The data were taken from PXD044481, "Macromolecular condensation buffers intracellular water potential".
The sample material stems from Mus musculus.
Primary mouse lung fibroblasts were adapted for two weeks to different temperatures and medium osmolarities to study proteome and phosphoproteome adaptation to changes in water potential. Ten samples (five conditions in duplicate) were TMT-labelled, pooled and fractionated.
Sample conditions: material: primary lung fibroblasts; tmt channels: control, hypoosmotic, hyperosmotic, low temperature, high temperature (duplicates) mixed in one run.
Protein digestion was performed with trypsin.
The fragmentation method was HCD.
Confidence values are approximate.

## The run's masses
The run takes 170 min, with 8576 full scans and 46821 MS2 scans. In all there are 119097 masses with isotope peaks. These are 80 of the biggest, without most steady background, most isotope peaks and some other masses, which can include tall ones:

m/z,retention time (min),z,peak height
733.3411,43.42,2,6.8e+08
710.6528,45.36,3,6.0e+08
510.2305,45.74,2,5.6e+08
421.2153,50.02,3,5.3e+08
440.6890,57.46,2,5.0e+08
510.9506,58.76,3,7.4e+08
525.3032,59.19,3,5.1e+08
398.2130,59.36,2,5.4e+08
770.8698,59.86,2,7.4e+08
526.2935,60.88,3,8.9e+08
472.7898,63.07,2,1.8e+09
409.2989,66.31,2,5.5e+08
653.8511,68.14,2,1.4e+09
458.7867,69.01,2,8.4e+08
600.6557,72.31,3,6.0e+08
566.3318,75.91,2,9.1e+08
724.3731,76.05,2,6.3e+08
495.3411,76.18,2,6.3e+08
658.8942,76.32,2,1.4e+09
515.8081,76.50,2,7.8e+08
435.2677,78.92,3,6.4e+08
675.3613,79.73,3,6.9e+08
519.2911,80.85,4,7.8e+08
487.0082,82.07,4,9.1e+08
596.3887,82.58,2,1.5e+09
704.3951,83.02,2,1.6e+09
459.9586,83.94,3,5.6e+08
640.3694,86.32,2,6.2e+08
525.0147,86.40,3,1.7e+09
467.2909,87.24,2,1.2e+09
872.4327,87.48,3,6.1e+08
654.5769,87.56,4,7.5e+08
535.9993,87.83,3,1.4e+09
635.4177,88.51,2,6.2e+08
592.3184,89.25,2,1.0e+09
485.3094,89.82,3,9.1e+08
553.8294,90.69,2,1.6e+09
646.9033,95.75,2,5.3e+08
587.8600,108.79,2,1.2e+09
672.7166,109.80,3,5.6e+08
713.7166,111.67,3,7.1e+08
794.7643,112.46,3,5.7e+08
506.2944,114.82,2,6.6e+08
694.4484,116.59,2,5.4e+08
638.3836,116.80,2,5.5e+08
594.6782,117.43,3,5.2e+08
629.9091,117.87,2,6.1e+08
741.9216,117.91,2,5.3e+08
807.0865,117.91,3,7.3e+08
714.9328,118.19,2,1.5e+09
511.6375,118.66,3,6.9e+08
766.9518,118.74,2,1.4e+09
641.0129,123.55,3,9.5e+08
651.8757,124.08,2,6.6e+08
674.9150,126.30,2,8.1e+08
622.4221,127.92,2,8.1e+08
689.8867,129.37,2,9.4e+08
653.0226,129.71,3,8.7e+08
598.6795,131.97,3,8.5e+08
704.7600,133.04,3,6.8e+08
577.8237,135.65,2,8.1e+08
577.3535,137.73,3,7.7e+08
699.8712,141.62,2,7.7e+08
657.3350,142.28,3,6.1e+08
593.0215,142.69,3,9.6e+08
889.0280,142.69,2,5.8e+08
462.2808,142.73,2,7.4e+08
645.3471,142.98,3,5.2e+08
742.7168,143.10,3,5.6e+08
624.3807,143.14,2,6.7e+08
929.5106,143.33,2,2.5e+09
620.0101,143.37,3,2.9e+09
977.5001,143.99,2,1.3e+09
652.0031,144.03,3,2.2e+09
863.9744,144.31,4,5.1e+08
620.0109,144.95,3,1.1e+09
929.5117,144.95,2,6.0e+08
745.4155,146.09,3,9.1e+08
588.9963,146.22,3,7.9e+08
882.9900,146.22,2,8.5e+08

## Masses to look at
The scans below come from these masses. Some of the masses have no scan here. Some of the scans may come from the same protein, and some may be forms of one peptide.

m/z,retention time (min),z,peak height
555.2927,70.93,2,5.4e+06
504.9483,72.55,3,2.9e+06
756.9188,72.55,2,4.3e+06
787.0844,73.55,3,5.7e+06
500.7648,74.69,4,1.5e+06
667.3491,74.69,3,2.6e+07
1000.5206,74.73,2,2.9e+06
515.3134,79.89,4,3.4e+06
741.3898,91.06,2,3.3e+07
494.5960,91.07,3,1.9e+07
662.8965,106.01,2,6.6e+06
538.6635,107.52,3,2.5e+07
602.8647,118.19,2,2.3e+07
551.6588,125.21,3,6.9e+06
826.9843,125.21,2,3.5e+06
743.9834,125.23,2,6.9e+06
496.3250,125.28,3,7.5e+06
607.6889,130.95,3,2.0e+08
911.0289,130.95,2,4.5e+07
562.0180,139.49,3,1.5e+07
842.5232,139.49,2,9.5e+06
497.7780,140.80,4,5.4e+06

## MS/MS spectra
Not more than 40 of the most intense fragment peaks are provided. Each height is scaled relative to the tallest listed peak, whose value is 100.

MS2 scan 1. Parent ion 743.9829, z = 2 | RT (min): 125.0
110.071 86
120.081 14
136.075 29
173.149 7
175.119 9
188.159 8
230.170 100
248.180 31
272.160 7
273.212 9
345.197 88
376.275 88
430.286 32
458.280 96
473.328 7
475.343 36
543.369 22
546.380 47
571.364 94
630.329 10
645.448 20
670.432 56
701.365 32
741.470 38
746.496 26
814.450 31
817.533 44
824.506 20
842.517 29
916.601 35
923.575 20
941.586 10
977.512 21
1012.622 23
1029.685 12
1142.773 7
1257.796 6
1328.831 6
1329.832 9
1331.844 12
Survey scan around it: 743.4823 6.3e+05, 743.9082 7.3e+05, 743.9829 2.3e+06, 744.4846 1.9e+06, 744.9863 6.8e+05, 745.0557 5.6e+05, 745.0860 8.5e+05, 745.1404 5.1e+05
Sequence: (+229.16)-DLIVATVAVK(+229.16)
Confidence: confident, 99%
Matched peaks:
376.275 y1
475.343 y2
546.380 y3
645.448 y4
746.496 y5
817.533 y6
916.601 y7
1029.685 y8
1142.773 y9
345.197 b1
458.280 b2
571.364 b3
670.432 b4
741.470 b5
842.517 b6
941.586 b7
1012.622 b8
824.506 b6-H2O
923.575 b7-H2O
430.286 a2
543.369 a3
272.160 int. VAT
230.170 intact tag

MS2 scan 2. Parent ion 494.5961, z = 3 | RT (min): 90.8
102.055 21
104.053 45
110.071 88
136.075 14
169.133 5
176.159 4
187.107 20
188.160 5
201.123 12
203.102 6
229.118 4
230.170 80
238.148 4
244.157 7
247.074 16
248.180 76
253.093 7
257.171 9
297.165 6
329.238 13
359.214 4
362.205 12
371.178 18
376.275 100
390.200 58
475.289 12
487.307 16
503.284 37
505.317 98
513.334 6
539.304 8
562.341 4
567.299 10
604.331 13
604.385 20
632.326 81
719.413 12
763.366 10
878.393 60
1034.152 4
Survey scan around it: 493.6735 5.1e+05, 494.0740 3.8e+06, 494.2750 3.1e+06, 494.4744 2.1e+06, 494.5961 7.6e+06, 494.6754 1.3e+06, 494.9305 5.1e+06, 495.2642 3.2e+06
Sequence: (+229.16)-C(+57.02)LEMDVEK(+229.16)
Confidence: confident, 99%
Matched peaks:
376.275 y1
505.317 y2
604.385 y3
719.413 y4
390.200 b1
503.284 b2
632.326 b3
763.366 b4
878.393 b5
487.307 y2-H2O
244.157 y2-H2O++
362.205 a1
475.289 a2
604.331 a3
201.123 int. VE-CO
229.118 int. VE
247.074 int. MD
102.055 imm. E
104.053 imm. M
230.170 intact tag

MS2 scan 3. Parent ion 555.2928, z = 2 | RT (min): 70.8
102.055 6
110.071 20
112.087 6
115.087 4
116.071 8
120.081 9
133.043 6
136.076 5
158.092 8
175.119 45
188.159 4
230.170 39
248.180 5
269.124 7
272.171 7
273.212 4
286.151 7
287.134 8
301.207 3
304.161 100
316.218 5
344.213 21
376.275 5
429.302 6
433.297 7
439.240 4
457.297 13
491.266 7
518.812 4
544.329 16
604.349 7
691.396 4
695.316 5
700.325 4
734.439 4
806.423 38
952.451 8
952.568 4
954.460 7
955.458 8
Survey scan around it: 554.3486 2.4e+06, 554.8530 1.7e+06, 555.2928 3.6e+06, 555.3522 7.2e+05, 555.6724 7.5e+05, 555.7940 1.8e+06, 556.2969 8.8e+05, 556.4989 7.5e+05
Sequence: (+229.16)-NLSFDER
Confidence: confident, 99%
Matched peaks:
175.119 y1
304.161 y2
344.213 b1
457.297 b2
544.329 b3
691.396 b4
806.423 b5
158.092 y1-NH3
286.151 y2-H2O
287.134 y2-NH3
316.218 a1
429.302 a2
102.055 imm. E
112.087 imm. R-NH3
120.081 imm. F
230.170 intact tag

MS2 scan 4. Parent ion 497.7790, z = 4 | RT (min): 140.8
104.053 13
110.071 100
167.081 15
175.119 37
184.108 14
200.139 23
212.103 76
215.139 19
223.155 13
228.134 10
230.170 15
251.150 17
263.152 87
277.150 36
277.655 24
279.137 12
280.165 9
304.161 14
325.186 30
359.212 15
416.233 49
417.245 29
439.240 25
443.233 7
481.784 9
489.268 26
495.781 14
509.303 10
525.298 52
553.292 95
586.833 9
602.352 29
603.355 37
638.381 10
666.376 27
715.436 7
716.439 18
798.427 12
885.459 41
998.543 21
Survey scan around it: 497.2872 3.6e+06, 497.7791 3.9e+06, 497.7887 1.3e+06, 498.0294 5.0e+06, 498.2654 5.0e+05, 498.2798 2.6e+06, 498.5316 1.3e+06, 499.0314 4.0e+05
Sequence: (+229.16)-EGHLPNLLSMIHIER
Confidence: confident, 99%
Matched peaks:
175.119 y1
304.161 y2
417.245 y3
277.655 y4++
798.427 y6
885.459 y7
443.233 y7++
998.543 y8
359.212 b1
416.233 b2
553.292 b3
277.150 b3++
666.376 b4
439.240 b6++
495.781 b7++
586.833 b9-H2O++
525.298 a3
638.381 a4
184.108 int. PN-CO
200.139 int. NL-CO
212.103 int. PN
223.155 int. HL-CO
228.134 int. NL
251.150 int. HL
325.186 int. LPN
104.053 imm. M
110.071 imm. H
230.170 intact tag

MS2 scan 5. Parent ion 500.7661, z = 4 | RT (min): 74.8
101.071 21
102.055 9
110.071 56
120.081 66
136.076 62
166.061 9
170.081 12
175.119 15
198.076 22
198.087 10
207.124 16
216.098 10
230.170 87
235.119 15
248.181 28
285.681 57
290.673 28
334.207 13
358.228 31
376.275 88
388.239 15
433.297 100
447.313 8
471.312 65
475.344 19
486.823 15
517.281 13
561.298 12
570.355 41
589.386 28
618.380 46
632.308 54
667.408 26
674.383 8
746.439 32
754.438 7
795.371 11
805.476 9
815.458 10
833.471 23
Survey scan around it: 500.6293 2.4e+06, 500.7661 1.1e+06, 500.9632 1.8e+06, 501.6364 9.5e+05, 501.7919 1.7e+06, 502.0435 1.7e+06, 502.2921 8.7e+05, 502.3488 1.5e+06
Sequence: (+229.16)-SAEDYNSSNTLNVK(+229.16)
Confidence: probable, 90%
Matched peaks:
376.275 y1
475.344 y2
589.386 y3
388.239 b2
517.281 b3
632.308 b4
795.371 b5
102.055 imm. E
136.076 imm. Y
230.170 intact tag

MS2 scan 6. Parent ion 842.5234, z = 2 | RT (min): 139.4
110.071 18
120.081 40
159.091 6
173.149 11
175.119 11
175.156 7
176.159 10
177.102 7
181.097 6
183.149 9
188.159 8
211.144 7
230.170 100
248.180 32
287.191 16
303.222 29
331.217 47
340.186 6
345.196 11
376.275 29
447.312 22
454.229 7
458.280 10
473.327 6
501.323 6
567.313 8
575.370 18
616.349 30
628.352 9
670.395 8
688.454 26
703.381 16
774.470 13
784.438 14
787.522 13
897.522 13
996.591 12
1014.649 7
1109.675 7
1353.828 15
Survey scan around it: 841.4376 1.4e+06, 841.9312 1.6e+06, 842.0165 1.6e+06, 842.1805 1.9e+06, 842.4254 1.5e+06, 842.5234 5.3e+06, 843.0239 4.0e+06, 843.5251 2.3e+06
Sequence: (+229.16)-TPLENLVLQAK(+229.16)
Confidence: confident, 99%
Matched peaks:
376.275 y1
447.312 y2
575.370 y3
688.454 y4
787.522 y5
1014.649 y7
1353.828 y10
331.217 b1
670.395 b4
784.438 b5
897.522 b6
996.591 b7
1109.675 b8
303.222 a1
340.186 int. PLE
454.229 int. PLEN
567.313 int. PLENL
230.170 intact tag

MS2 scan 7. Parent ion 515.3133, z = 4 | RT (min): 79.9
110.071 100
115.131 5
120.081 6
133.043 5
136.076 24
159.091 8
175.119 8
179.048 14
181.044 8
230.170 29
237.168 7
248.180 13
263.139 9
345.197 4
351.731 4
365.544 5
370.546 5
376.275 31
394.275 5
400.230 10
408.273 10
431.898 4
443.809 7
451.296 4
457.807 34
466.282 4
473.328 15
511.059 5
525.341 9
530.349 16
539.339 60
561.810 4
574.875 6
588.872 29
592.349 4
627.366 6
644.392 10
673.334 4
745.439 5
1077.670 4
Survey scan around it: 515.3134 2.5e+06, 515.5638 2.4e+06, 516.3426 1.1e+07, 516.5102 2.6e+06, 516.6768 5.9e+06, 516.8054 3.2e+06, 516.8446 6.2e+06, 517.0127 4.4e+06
Sequence: (+229.16)-DK(+229.16)LVYVHTNGPK(+229.16)
Confidence: confident, 99%
Matched peaks:
376.275 y1
473.328 y2
237.168 y2++
530.349 y3
644.392 y4
745.439 y5
345.197 b1
351.731 b2++
408.273 b3++
457.807 b4++
1077.670 b5
539.339 b5++
588.872 b6++
627.366 y4-NH3
511.059 precursor-NH3++++
263.139 int. VY
110.071 imm. H
136.076 imm. Y
230.170 intact tag

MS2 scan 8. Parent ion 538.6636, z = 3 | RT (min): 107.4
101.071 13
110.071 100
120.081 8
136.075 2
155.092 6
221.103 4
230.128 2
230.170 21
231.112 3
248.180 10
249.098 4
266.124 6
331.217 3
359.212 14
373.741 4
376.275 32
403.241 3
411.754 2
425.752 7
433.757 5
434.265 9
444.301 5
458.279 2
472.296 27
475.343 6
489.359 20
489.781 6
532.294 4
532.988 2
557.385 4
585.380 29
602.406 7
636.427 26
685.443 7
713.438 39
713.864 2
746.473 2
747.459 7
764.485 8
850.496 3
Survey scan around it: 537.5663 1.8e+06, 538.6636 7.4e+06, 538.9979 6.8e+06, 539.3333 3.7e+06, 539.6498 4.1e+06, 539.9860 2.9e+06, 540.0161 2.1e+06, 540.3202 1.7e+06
Sequence: (+229.16)-ELLQHQFLK(+229.16)
Confidence: confident, 99%
Matched peaks:
376.275 y1
489.359 y2
636.427 y3
764.485 y4
359.212 b1
472.296 b2
585.380 b3
713.438 b4
850.496 b5
425.752 b5++
489.781 b6++
746.473 y4-H2O
747.459 y4-NH3
331.217 a1
444.301 a2
557.385 a3
685.443 a4
532.988 precursor-NH3+++
266.124 int. QH
101.071 imm. Q
110.071 imm. H
120.081 imm. F
230.170 intact tag

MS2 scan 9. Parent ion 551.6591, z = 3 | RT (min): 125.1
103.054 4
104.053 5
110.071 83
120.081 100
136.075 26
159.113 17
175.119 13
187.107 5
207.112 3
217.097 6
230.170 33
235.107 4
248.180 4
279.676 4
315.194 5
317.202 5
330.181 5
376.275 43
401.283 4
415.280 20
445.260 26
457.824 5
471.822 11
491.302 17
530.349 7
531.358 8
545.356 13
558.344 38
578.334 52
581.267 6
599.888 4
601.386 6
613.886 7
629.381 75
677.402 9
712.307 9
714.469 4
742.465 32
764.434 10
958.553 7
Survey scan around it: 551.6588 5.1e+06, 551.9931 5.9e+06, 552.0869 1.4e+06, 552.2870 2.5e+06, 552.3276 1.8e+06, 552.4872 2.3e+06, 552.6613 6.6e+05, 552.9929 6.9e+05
Sequence: (+229.16)-SQLALFSVSDK(+229.16)
Confidence: confident, 99%
Matched peaks:
376.275 y1
491.302 y2
578.334 y3
677.402 y4
764.434 y5
317.202 b1
445.260 b2
558.344 b3
629.381 b4
742.465 b5
958.553 b7-H2O
530.349 a3
601.386 a4
714.469 a5
159.113 int. SV-CO
187.107 int. SV
207.112 int. FS-CO
217.097 int. FS-H2O
235.107 int. FS
120.081 imm. F
230.170 intact tag

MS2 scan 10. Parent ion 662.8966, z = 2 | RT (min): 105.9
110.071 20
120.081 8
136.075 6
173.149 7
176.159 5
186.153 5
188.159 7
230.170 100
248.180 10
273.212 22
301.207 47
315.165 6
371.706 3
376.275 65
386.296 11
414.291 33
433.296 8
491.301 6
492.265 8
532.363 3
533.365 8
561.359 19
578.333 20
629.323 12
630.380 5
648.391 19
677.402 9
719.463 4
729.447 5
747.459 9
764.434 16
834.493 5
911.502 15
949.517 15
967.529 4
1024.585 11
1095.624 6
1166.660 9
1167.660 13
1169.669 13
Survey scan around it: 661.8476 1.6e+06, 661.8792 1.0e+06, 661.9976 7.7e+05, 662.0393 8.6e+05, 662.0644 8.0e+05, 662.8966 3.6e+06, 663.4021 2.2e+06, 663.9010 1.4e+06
Relative to scan 9, this peptide measures about 328.18 Da lighter. Recurring here: scan 9's y1, y2, y3, y4 and y5. Moved by the same mass: that scan's b4 to 301.207 (b1 here), b5 to 414.291 (b2 here).
Sequence: (+229.16)-ALFSVSDK(+229.16)
Confidence: confident, 99%
Matched peaks:
376.275 y1
491.301 y2
578.333 y3
677.402 y4
764.434 y5
911.502 y6
1024.585 y7
301.207 b1
414.291 b2
561.359 b3
648.391 b4
747.459 b5
834.493 b6
949.517 b7
630.380 b4-H2O
729.447 b5-H2O
273.212 a1
386.296 a2
533.365 a3
719.463 a5
120.081 imm. F
230.170 intact tag

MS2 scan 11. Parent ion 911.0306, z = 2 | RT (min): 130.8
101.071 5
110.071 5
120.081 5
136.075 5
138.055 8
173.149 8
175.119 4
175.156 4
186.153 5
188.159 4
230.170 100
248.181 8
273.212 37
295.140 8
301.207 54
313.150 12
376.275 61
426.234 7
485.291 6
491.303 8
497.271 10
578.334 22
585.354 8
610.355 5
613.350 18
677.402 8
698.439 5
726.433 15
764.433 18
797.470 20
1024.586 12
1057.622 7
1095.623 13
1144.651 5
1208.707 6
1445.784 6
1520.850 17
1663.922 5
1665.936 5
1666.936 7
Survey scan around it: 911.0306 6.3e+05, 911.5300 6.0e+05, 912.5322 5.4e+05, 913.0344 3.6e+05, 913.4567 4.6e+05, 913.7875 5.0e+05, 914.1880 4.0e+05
Relative to scan 9, the neutral mass is about 168.09 Da heavier. Recurring here: scan 9's y1, y2, y3, y4 and y5. Shifted by that mass: scan 9's b1 to 485.291 (b3 here), b2 to 613.350 (b4 here), b3 to 726.433 (b5 here), b4 to 797.470 (b6 here).
Sequence: (+229.16)-APSQLALFSVSDK(+229.16)
Confidence: confident, 99%
Matched peaks:
376.275 y1
491.303 y2
578.334 y3
677.402 y4
764.433 y5
1024.586 y7
1095.623 y8
1208.707 y9
1520.850 y12
301.207 b1
485.291 b3
613.350 b4
726.433 b5
797.470 b6
1057.622 b8
1144.651 b9
1445.784 b12
273.212 a1
585.354 a4
698.439 a5
295.140 int. PSQ-H2O
313.150 int. PSQ
426.234 int. PSQL
497.271 int. PSQLA
610.355 int. PSQLAL
101.071 imm. Q
120.081 imm. F
230.170 intact tag

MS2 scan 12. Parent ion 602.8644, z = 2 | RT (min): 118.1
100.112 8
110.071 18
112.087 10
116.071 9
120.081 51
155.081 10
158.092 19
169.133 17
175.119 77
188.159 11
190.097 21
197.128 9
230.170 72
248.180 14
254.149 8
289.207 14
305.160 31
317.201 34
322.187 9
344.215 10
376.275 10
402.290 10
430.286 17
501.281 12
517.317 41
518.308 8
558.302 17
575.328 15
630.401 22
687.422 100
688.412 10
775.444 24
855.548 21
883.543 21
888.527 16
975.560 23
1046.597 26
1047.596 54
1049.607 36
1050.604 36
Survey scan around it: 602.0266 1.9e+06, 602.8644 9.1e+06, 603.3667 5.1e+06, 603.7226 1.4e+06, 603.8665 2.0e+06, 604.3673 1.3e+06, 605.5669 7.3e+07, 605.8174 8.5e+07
Sequence: (+229.16)-SLSLGPVFR
Confidence: confident, 99%
Matched peaks:
175.119 y1
322.187 y2
518.308 y4
575.328 y5
688.412 y6
775.444 y7
888.527 y8
317.201 b1
430.286 b2
517.317 b3
630.401 b4
687.422 b5
883.543 b7
158.092 y1-NH3
305.160 y2-NH3
501.281 y4-NH3
558.302 y5-NH3
289.207 a1
402.290 a2
855.548 a7
155.081 int. GP
169.133 int. PV-CO
197.128 int. PV
254.149 int. GPV
112.087 imm. R-NH3
120.081 imm. F
230.170 intact tag

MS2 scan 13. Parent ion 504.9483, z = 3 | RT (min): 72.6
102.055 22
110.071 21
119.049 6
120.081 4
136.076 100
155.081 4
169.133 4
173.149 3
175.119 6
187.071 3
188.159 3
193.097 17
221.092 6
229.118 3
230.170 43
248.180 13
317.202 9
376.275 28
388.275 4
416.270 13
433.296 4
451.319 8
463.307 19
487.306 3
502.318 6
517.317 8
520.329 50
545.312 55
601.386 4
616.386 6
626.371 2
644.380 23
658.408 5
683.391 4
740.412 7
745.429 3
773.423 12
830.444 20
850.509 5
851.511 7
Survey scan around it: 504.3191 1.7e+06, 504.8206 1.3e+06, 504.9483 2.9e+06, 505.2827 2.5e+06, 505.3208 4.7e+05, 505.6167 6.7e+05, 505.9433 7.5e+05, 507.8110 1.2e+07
Sequence: (+229.16)-SVEVEGYGSK(+229.16)
Confidence: confident, 99%
Matched peaks:
376.275 y1
463.307 y2
520.329 y3
683.391 y4
740.412 y5
317.202 b1
416.270 b2
545.312 b3
644.380 b4
773.423 b5
830.444 b6
502.318 y3-H2O
626.371 b4-H2O
388.275 a2
517.317 a3
616.386 a4
745.429 a5
187.071 int. EG
193.097 int. GY-CO
221.092 int. GY
229.118 int. VE
102.055 imm. E
136.076 imm. Y
230.170 intact tag

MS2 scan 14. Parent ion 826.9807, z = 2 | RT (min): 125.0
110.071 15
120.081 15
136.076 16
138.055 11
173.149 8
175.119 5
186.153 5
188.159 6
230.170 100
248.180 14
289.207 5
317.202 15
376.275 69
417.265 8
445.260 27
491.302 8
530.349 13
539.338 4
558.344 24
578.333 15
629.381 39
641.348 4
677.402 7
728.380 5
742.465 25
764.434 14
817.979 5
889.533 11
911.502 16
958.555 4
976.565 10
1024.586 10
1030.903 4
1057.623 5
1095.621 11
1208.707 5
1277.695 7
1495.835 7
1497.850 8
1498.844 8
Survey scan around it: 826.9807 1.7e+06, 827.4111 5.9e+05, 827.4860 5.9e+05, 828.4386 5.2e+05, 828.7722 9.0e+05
The same neutral mass as scan 9, at another charge and at about the same time. Recurring here: scan 9's b3, b4, b5, y1, y2, y3, y4 and y5.
Sequence: (+229.16)-SQLALFSVSDK(+229.16)
Confidence: confident, 99%
Matched peaks:
376.275 y1
491.302 y2
578.333 y3
677.402 y4
764.434 y5
911.502 y6
1024.586 y7
1095.621 y8
1208.707 y9
317.202 b1
445.260 b2
558.344 b3
629.381 b4
742.465 b5
889.533 b6
976.565 b7
1277.695 b10
958.555 b7-H2O
1057.623 b8-H2O
289.207 a1
417.265 a2
530.349 a3
817.979 precursor-H2O++
120.081 imm. F
230.170 intact tag

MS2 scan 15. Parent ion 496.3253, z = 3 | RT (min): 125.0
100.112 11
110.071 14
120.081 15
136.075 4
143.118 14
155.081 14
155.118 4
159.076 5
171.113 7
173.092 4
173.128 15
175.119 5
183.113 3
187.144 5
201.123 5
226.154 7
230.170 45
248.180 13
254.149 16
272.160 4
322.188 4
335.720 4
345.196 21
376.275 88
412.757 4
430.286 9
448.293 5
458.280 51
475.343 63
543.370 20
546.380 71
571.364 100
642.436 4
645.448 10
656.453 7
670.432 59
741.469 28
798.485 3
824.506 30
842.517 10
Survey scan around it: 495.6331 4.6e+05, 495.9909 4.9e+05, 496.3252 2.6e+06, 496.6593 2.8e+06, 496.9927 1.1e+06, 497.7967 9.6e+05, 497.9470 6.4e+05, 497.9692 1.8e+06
Same neutral mass as scan 1, in a different charge state and at about the same time. The peaks in common include that scan's b3, b4, b5, b6, y1, y2, y3 and y4.
Sequence: (+229.16)-DLIVATVAVK(+229.16)
Confidence: confident, 99%
Matched peaks:
376.275 y1
475.343 y2
546.380 y3
645.448 y4
345.196 b1
458.280 b2
571.364 b3
670.432 b4
741.469 b5
842.517 b6
824.506 b6-H2O
430.286 a2
543.370 a3
642.436 a4
143.118 int. VA-CO
155.081 int. AT-H2O
171.113 int. VA
173.092 int. AT
173.128 int. TV-CO
183.113 int. TV-H2O
201.123 int. TV
254.149 int. VAT-H2O
272.160 int. VAT
230.170 intact tag

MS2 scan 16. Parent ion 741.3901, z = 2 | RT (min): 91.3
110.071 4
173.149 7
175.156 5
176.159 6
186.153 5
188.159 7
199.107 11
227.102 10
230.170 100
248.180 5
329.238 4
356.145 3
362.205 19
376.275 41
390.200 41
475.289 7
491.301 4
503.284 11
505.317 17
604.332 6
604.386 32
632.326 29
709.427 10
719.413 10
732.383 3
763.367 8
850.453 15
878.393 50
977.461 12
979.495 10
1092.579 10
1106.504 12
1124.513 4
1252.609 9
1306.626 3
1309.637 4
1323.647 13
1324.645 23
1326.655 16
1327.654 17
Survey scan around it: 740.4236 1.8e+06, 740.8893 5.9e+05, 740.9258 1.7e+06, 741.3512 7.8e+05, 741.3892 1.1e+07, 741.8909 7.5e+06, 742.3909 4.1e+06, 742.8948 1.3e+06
The same neutral mass as scan 2, in a different charge state and at about the same time. The peaks in common include that scan's b2, b3, b4, b5, y1, y2, y3 and y4.
Sequence: (+229.16)-C(+57.02)LEMDVEK(+229.16)
Confidence: confident, 99%
Matched peaks:
376.275 y1
505.317 y2
604.386 y3
719.413 y4
850.453 y5
979.495 y6
1092.579 y7
390.200 b1
503.284 b2
632.326 b3
763.367 b4
878.393 b5
977.461 b6
1106.504 b7
362.205 a1
475.289 a2
604.332 a3
732.383 precursor-H2O++
230.170 intact tag

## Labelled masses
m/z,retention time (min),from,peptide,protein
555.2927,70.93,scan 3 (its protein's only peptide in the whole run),(+229.16)-NLSFDER,Usp25 (rests on one peptide)
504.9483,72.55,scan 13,(+229.16)-SVEVEGYGSK(+229.16),Dhx30
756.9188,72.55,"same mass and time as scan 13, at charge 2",(+229.16)-SVEVEGYGSK(+229.16),Dhx30
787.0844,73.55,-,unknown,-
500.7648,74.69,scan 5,(+229.16)-SAEDYNSSNTLNVK(+229.16),Pak1
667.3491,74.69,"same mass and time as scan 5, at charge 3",(+229.16)-SAEDYNSSNTLNVK(+229.16),Pak1
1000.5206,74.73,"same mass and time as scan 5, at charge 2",(+229.16)-SAEDYNSSNTLNVK(+229.16),Pak1
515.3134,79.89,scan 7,(+229.16)-DK(+229.16)LVYVHTNGPK(+229.16),Dhx30
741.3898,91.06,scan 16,(+229.16)-C(+57.02)LEMDVEK(+229.16),Pak1 (or a close relative)
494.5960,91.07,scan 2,(+229.16)-C(+57.02)LEMDVEK(+229.16),Pak1 (or a close relative)
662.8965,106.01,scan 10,(+229.16)-ALFSVSDK(+229.16),Atic
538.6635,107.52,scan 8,(+229.16)-ELLQHQFLK(+229.16),Pak1
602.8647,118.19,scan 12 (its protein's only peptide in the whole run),(+229.16)-SLSLGPVFR,Ripor1 (rests on one peptide)
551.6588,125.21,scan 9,(+229.16)-SQLALFSVSDK(+229.16),Atic
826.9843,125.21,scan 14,(+229.16)-SQLALFSVSDK(+229.16),Atic
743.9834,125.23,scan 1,(+229.16)-DLIVATVAVK(+229.16),Atic
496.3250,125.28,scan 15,(+229.16)-DLIVATVAVK(+229.16),Atic
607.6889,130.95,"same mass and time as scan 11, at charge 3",(+229.16)-APSQLALFSVSDK(+229.16),Atic
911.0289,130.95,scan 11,(+229.16)-APSQLALFSVSDK(+229.16),Atic
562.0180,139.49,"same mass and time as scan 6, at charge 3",(+229.16)-TPLENLVLQAK(+229.16),Dhx30
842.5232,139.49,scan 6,(+229.16)-TPLENLVLQAK(+229.16),Dhx30
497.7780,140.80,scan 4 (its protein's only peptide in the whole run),(+229.16)-EGHLPNLLSMIHIER,Slc7a6 (rests on one peptide)

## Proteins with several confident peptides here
- Scans 1, 9, 10, 11, 14 and 15: 4 peptides of Bifunctional purine biosynthesis protein ATIC (Atic, Q9CWJ9). These scans cover residues 2-14 and 417-426 of its 592 residues.
- Scans 2, 5, 8 and 16: 3 peptides of Serine/threonine-protein kinase PAK 1 (Pak1, O88643). These scans cover residues 149-162, 501-508 and 514-522 of its 545 residues. 1 of the peptides could also come from a close relative.
- Scans 6, 7 and 13: 3 peptides of ATP-dependent RNA helicase DHX30 (Dhx30, Q99PU8). These scans cover residues 95-106, 119-128 and 837-847 of its 1217 residues.